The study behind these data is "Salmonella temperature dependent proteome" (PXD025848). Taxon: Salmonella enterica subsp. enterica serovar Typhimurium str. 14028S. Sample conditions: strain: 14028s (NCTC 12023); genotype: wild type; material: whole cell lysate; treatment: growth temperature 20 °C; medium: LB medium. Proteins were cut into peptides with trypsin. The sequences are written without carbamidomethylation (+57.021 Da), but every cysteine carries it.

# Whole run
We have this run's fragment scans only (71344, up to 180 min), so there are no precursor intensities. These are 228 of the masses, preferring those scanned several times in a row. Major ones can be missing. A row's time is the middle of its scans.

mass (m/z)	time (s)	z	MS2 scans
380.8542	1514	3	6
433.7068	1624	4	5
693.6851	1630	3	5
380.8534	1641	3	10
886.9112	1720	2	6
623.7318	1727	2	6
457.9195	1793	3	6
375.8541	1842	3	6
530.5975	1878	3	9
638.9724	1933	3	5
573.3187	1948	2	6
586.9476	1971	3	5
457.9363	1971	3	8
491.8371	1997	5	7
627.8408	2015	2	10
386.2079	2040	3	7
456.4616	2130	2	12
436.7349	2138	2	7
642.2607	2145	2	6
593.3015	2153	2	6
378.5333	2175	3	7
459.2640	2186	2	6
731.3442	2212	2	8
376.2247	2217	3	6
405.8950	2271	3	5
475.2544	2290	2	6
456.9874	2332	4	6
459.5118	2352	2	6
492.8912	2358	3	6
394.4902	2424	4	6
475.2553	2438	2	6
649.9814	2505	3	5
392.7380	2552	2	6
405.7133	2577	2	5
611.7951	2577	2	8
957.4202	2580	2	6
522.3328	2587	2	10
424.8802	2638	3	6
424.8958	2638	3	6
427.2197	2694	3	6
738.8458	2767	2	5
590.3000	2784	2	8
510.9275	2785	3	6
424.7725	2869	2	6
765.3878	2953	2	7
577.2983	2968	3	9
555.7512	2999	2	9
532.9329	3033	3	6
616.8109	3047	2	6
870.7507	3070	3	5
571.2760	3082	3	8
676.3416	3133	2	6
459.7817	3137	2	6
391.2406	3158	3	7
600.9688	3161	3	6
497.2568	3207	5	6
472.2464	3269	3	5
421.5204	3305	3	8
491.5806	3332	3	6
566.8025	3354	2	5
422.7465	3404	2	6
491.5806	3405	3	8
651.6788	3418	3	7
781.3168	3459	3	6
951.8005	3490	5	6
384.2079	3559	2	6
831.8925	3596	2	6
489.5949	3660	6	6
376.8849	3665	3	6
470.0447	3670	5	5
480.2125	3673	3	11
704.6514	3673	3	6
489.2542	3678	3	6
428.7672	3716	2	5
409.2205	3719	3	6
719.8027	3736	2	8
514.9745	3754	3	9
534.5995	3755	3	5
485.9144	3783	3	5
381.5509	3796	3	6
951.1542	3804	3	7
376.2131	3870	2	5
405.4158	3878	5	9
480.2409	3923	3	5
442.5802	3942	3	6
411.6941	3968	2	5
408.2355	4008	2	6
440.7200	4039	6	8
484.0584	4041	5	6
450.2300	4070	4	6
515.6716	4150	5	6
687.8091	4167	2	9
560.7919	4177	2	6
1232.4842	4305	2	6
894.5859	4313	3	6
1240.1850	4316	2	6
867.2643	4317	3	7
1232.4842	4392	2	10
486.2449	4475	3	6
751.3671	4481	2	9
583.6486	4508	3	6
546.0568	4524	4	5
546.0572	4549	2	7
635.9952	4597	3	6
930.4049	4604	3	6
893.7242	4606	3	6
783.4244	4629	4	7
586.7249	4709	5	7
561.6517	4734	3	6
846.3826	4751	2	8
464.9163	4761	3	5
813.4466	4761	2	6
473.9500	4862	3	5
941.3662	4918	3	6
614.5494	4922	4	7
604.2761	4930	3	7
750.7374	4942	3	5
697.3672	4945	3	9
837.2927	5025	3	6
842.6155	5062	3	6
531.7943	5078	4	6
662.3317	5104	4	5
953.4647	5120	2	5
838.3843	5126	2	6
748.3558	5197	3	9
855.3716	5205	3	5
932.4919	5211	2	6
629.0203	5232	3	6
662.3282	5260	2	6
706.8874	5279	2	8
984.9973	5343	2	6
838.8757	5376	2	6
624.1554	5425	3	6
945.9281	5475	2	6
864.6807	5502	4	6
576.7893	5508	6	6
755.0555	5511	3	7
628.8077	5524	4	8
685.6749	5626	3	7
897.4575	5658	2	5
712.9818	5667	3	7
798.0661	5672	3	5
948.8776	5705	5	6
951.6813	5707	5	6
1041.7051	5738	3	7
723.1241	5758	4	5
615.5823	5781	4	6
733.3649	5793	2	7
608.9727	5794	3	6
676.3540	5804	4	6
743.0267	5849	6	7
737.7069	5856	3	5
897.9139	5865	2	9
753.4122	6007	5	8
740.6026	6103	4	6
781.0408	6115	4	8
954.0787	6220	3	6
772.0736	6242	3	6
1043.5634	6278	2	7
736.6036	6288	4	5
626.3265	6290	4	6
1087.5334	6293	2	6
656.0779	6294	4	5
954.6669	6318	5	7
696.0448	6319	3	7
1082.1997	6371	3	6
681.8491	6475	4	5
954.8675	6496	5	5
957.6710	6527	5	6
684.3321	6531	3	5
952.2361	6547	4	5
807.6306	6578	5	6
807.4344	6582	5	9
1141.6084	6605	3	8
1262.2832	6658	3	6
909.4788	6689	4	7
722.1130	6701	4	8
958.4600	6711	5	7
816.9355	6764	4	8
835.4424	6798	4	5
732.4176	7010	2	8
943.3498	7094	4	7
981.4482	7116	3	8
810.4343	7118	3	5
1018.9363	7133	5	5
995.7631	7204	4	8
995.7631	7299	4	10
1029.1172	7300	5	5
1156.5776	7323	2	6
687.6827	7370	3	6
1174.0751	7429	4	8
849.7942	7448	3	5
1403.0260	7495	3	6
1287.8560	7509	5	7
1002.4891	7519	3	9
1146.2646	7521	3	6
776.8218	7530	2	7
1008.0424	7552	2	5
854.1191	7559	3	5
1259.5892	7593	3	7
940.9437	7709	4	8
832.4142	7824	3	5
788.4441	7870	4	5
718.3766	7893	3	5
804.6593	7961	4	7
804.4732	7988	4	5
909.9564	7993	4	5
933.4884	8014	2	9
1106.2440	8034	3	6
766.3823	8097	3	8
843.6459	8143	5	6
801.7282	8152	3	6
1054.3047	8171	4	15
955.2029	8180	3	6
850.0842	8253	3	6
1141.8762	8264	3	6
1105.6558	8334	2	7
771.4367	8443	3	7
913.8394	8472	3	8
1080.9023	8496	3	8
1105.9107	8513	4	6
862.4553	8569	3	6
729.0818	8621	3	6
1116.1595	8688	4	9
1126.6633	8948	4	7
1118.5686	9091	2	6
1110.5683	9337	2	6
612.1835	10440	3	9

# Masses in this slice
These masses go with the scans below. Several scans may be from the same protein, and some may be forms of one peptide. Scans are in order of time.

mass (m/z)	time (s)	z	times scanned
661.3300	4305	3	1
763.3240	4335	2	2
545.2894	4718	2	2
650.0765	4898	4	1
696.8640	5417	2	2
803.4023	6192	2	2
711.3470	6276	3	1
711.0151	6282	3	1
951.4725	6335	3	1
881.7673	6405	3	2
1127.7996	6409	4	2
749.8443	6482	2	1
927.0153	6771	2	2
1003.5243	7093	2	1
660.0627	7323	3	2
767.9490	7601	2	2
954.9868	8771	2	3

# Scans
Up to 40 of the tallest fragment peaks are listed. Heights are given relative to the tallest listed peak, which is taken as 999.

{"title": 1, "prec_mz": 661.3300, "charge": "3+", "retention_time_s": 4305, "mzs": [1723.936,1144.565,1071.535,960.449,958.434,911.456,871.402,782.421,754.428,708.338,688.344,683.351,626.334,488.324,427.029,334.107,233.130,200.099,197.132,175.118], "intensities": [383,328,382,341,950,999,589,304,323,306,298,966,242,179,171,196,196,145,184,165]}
Peptide matches:
1. RTAPEAGVELSYQNYQR [99%]
Peak labels:
| m/z | ion |
|---|---|
| 175.118 | y1 |
| 626.334 | b6 |
| 683.351 | b7 |
| 708.338 | y5 |
| 782.421 | b8 |
| 871.402 | y6 |
| 911.456 | b9 |
| 958.434 | y7 |
| 1071.535 | y8 |

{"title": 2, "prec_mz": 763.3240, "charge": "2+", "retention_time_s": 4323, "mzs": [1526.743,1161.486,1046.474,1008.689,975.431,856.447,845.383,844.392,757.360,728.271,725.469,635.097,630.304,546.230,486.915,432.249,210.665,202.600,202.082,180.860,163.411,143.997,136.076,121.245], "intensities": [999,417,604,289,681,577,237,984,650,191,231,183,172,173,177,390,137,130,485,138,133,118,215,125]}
Peptide matches:
1. SNYDAMSGQYYAR [99%]
Peak labels:
| m/z | ion |
|---|---|
| 136.076 | imm. Y |
| 202.082 | b2 |
| 757.360 | y6 |
| 844.392 | y7 |
| 975.431 | y8 |
| 1046.474 | y9 |
| 1161.486 | y10 |

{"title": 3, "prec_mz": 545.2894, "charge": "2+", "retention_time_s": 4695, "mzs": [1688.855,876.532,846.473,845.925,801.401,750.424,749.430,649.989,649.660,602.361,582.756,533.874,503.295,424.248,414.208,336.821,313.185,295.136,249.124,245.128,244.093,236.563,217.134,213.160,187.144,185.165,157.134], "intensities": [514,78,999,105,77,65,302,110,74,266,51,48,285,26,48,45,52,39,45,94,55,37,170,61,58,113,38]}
Peptide matches:
1. GDAPFVINTR [90%]
Peak labels:
| m/z | ion |
|---|---|
| 185.165 | internal VI-CO |
| 213.160 | internal VI |
| 217.134 | internal PF-CO |
| 244.093 | b3 |
| 245.128 | internal PF |
| 503.295 | y4 |
| 602.361 | y5 |
| 749.430 | y6 |

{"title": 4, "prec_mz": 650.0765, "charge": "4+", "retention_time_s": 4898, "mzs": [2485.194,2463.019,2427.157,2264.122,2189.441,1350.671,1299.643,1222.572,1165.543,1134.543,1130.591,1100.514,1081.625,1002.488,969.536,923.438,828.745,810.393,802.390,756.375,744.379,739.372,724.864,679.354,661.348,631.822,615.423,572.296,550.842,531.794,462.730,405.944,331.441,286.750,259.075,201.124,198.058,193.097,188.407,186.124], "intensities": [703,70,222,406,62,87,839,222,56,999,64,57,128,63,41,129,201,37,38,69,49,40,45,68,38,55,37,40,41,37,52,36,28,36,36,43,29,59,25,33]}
Peptide matches:
1. IGYGGDTRSDISLKPLNYENAGEK [90%]
Peak labels:
| m/z | ion |
|---|---|
| 201.124 | internal IS |
| 631.822 | y11 2+ |
| 679.354 | y12-H2O 2+ |
| 802.390 | b8-H2O |
| 828.745 | y23 3+ |
| 1134.543 | y10 |
| 1222.572 | b12 |
| 2264.122 | y21 |
| 2427.157 | y22 |

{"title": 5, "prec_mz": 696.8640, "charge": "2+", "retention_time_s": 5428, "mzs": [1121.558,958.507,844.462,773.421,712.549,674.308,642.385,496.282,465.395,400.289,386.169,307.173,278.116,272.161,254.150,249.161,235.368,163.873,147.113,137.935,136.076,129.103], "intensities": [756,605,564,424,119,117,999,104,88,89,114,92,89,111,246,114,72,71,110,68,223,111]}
Peptide matches:
1. ASIYNAMPIEGVK [99%]
Peak labels:
| m/z | ion |
|---|---|
| 129.103 | y1-H2O |
| 136.076 | imm. Y |
| 147.113 | y1 |
| 254.150 | b3-H2O |
| 272.161 | b3 |
| 278.116 | internal YN |
| 642.385 | y6 |
| 773.421 | y7 |
| 844.462 | y8 |
| 958.507 | y9 |
| 1121.558 | y10 |

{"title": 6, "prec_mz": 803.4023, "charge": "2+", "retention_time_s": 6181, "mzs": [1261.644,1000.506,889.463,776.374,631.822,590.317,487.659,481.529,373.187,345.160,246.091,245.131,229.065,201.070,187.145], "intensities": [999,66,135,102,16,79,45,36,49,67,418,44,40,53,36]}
Peptide matches:
1. MNVPFQLADNTLDK [90%]
Peak labels:
| m/z | ion |
|---|---|
| 229.065 | b2-NH3 |
| 246.091 | b2 |
| 345.160 | b3 |
| 373.187 | internal PFQ |
| 590.317 | y5 |
| 776.374 | y7 |
| 889.463 | y8 |
| 1261.644 | y11 |

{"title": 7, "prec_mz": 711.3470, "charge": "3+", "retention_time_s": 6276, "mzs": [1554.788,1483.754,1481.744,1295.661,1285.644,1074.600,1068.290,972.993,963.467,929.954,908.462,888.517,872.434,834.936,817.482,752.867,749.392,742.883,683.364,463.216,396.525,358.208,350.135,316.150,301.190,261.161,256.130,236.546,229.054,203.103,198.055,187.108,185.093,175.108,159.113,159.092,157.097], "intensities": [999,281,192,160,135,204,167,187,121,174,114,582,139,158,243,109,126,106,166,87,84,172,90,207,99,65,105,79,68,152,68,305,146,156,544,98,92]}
Peptide matches:
1. TTADYVDAGYWAASAIKEAK via the M+1 peak [90%]
Peak labels:
| m/z | ion |
|---|---|
| 159.092 | imm. W |
| 175.108 | a2 |
| 185.093 | b2-H2O |
| 203.103 | b2 |
| 256.130 | b3-H2O |
| 350.135 | internal ADY |
| 683.364 | y13 2+ |
| 817.482 | y8 |
| 888.517 | y9 |
| 1074.600 | y10 |

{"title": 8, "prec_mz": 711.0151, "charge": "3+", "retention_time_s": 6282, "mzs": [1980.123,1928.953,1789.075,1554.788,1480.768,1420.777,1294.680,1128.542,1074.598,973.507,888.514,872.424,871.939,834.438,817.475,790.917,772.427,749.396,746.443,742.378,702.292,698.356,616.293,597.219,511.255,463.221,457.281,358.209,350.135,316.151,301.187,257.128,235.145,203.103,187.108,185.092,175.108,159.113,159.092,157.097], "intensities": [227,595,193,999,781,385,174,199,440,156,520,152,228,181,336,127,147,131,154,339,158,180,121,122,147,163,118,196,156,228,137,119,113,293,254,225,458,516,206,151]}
Peptide matches:
1. TTADYVDAGYWAASAIKEAK [90%]
Peak labels:
| m/z | ion |
|---|---|
| 159.092 | imm. W |
| 175.108 | a2 |
| 185.092 | b2-H2O |
| 203.103 | b2 |
| 350.135 | internal ADY |
| 457.281 | y4-H2O |
| 746.443 | y7 |
| 817.475 | y8 |
| 871.939 | y16 2+ |
| 888.514 | y9 |
| 1074.598 | y10 |
| 1294.680 | y12 |
| 1480.768 | y14 |
| 1928.953 | y18 |
Probable co-eluting peptide: SVEFIAAQGVEHLYEVGPGK [z=3] - b2 187.108, y3 301.187, b3 316.151, y4 358.209, b4 463.221, y15 1554.788

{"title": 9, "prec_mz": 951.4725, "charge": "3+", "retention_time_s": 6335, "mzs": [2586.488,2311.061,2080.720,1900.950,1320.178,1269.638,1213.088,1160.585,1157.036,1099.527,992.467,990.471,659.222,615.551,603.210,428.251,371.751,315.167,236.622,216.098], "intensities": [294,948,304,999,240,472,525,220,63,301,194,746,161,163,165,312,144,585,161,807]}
Peptide matches:
1. SQVILDLQLACENHAGLPDEAQFQR [60%]
Peak labels:
| m/z | ion |
|---|---|
| 216.098 | b2 |
| 315.167 | b3 |
| 428.251 | b4 |
| 990.471 | y8 |
| 1160.585 | y10 |
| 1213.088 | y21 2+ |
| 1269.638 | y22 2+ |

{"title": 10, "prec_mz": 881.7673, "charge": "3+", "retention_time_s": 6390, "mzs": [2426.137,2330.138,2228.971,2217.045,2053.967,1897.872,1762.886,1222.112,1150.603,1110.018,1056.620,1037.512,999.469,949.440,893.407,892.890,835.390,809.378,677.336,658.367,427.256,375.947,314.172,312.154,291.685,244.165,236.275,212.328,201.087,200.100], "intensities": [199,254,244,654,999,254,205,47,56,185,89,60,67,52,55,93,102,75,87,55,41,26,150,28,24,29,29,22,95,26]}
Peptide matches:
1. AELLYGVIDNSDFYRNDVAQANR [90%]
Peak labels:
| m/z | ion |
|---|---|
| 201.087 | b2 |
| 314.172 | b3 |
| 427.256 | b4 |
| 658.367 | y6 |
| 677.336 | y11 2+ |
| 835.390 | y14 2+ |
| 892.890 | y15 2+ |
| 949.440 | y16 2+ |
| 1222.112 | y21 2+ |
| 1897.872 | y16 |
| 2053.967 | y18 |
| 2217.045 | y19 |
| 2330.138 | y20 |
| 2426.137 | y21-NH3 |

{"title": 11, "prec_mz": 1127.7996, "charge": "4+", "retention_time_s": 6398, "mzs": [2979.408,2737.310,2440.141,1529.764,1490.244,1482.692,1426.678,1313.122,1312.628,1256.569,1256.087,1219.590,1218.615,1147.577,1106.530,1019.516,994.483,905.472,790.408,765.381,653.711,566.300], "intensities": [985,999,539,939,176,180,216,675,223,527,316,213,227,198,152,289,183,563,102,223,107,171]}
Peptide matches:
1. VGQIDGEAWHQFSQQYHAQTQALLNQPDVAQNPELYQQK [90%]
Peak labels:
| m/z | ion |
|---|---|
| 566.300 | y4 |
| 765.381 | y13 2+ |
| 790.408 | y6-H2O |
| 905.472 | y7 |
| 1019.516 | y8 |
| 1147.577 | y9 |
| 1218.615 | y10 |
| 1256.087 | b22 2+ |
| 1312.628 | b23 2+ |
| 1313.122 | b23 2+ isotope |
| 1529.764 | y13 |
| 2440.141 | b21 |
| 2737.310 | b24 |
| 2979.408 | b26 |

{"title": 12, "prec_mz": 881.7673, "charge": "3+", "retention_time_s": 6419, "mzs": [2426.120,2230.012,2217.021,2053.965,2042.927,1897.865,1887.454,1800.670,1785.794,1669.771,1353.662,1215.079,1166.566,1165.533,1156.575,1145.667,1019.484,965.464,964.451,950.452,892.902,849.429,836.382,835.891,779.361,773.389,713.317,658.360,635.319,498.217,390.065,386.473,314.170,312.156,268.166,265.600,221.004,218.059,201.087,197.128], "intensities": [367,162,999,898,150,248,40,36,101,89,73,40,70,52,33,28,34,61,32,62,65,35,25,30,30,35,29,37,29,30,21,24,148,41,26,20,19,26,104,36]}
Same precursor as scan 10 and at about the same time. Recurring here: scan 10's b2, b3, y6, y15 2+, y16, y18 and y19.
Peptide matches:
1. AELLYGVIDNSDFYRNDVAQANR [90%]
Peak labels:
| m/z | ion |
|---|---|
| 201.087 | b2 |
| 314.170 | b3 |
| 658.360 | y6 |
| 773.389 | y7 |
| 892.902 | y15 2+ |
| 1353.662 | y11 |
| 1669.771 | y14 |
| 1897.865 | y16 |
| 2053.965 | y18 |
| 2217.021 | y19 |

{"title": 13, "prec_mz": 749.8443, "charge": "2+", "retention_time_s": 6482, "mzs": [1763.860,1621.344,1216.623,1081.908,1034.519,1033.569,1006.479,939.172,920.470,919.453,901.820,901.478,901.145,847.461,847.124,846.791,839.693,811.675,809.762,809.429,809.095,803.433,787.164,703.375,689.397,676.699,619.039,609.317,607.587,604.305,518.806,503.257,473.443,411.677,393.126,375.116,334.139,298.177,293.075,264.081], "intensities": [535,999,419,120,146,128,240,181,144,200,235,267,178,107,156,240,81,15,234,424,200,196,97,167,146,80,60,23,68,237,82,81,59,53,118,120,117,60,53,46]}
Peptide matches:
1. AFDMCANPFNALK [90%]
Peak labels:
| m/z | ion |
|---|---|
| 334.139 | b3 |
| 689.397 | y6 |
| 803.433 | y7 |
| 1034.519 | y9 |

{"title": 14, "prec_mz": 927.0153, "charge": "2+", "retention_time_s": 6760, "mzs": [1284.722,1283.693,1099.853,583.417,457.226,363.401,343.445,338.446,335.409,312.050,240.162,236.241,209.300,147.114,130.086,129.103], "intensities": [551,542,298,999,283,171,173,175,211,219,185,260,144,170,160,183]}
Peptide matches:
1. ILDDLCGNQLQPLLIK [90%]
Peak labels:
| m/z | ion |
|---|---|
| 129.103 | y1-H2O |
| 130.086 | y1-NH3 |
| 147.114 | y1 |
| 457.226 | b4 |
| 583.417 | y5 |
| 1283.693 | y11 |

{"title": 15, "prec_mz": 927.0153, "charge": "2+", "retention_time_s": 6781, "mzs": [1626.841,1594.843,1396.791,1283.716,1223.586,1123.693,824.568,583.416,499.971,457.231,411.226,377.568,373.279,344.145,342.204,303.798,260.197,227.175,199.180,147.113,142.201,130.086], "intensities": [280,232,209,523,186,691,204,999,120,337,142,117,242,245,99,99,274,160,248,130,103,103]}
Same precursor as scan 14 and at about the same time. Shared peaks include scan 14's b4, y1, y5 and y11.
Peptide matches:
1. ILDDLCGNQLQPLLIK [99%]
Peak labels:
| m/z | ion |
|---|---|
| 130.086 | y1-NH3 |
| 147.113 | y1 |
| 199.180 | a2 |
| 227.175 | b2 |
| 260.197 | y2 |
| 342.204 | b3 |
| 344.145 | internal LDD |
| 373.279 | y3 |
| 457.231 | b4 |
| 583.416 | y5 |
| 824.568 | y7 |
| 1123.693 | y10 |
| 1283.716 | y11 |
| 1396.791 | y12 |
| 1626.841 | y14 |

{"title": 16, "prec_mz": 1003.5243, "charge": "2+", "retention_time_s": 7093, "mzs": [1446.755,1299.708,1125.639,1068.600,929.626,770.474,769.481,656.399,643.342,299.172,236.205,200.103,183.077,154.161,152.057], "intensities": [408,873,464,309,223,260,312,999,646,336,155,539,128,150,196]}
Peptide matches:
1. AQVFNFSSGPAMLPAEVLK [90%]
Peak labels:
| m/z | ion |
|---|---|
| 183.077 | b2-NH3 |
| 200.103 | b2 |
| 299.172 | b3 |
| 656.399 | y6 |
| 769.481 | y7 |
| 1068.600 | y10 |
| 1125.639 | y11 |
| 1299.708 | y13 |
| 1446.755 | y14 |

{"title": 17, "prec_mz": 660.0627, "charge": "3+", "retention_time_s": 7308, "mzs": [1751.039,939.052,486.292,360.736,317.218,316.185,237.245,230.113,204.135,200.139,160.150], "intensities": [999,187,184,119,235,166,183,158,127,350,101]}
Peptide matches:
1. NIGPAGLTLVIVREDLLGK [60%]
Peak labels:
| m/z | ion |
|---|---|
| 200.139 | a2 |
| 204.135 | y2 |
| 317.218 | y3 |
| 1751.039 | y17 |

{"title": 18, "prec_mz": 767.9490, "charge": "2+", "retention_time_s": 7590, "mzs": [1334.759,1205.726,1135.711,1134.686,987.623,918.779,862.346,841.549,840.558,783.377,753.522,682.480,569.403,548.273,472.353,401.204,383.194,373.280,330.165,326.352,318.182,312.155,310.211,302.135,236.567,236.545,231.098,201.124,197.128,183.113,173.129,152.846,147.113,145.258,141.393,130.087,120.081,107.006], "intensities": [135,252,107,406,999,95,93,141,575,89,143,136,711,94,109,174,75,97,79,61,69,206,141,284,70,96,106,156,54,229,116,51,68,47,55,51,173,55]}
Peptide matches:
1. VTEAFFSALPVLLK [99%]
Peak labels:
| m/z | ion |
|---|---|
| 120.081 | imm. F |
| 130.087 | y1-NH3 |
| 147.113 | y1 |
| 173.129 | a2 |
| 183.113 | b2-H2O |
| 197.128 | internal PV |
| 201.124 | b2 |
| 231.098 | internal TE |
| 302.135 | internal TEA |
| 310.211 | internal LPV |
| 312.155 | b3-H2O |
| 330.165 | b3 |
| 373.280 | y3 |
| 383.194 | b4-H2O |
| 401.204 | b4 |
| 472.353 | y4 |
| 548.273 | b5 |
| 569.403 | y5 |
| 682.480 | y6 |
| 753.522 | y7 |
| 840.558 | y8 |
| 987.623 | y9 |
| 1134.686 | y10 |
| 1205.726 | y11 |
| 1334.759 | y12 |

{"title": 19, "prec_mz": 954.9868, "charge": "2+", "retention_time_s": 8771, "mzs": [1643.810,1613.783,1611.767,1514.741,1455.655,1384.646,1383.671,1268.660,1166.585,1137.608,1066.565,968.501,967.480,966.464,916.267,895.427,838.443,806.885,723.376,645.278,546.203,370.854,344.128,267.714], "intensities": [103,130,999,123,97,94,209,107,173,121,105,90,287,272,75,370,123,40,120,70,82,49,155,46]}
Peptide matches:
1. LAIPMDMAVEFMTQIAK [90%]
Peak labels:
| m/z | ion |
|---|---|
| 344.128 | internal PMD |
| 645.278 | internal PMDMAV |
| 838.443 | y7 |
| 967.480 | y8 |
| 1066.565 | y9 |
| 1137.608 | y10 |
| 1268.660 | y11 |
| 1383.671 | y12 |
| 1611.767 | y14 |

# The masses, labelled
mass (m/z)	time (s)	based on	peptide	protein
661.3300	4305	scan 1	RTAPEAGVELSYQNYQR	ydgA
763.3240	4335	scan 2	SNYDAMSGQYYAR	glaH
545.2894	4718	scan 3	GDAPFVINTR	ydgA
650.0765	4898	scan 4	IGYGGDTRSDISLKPLNYENAGEK	ydgA
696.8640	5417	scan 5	ASIYNAMPIEGVK	serC
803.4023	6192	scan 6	MNVPFQLADNTLDK	serC
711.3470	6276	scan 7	TTADYVDAGYWAASAIKEAK via the M+1 peak	serC
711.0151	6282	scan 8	TTADYVDAGYWAASAIKEAK	serC
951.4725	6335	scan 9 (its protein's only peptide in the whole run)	SQVILDLQLACENHAGLPDEAQFQR (uncertain)	ybeY, if the peptide is right (rests on one peptide)
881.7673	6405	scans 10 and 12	AELLYGVIDNSDFYRNDVAQANR	serC
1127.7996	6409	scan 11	VGQIDGEAWHQFSQQYHAQTQALLNQPDVAQNPELYQQK	ydgA
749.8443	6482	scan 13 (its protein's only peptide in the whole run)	AFDMCANPFNALK	cutC (rests on one peptide)
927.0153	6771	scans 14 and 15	ILDDLCGNQLQPLLIK	glaH
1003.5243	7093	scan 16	AQVFNFSSGPAMLPAEVLK	serC
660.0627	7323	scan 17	NIGPAGLTLVIVREDLLGK (uncertain)	serC, if the peptide is right
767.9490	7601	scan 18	VTEAFFSALPVLLK	ydgA
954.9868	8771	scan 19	LAIPMDMAVEFMTQIAK	ydgA

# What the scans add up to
- Scans 1, 3, 4, 11, 18 and 19: 6 peptides of Periplasmic protein (ydgA, A0A0F6B160). These scans cover residues 46-62, 137-170, 299-351 and 406-422 of its 502 residues.
- Scans 2, 14 and 15: 2 peptides of Glutarate 2-hydroxylase (glaH, P0CL02). These scans cover residues 70-85 and 125-137 of its 325 residues.
- Scans 5, 6, 7, 8, 10, 12 and 16: 5 peptides of Phosphoserine aminotransferase (serC, P55900). These scans cover residues 2-20, 92-111, 273-295, 298-311 and 336-348 of its 362 residues. Scan 17 may belong here too.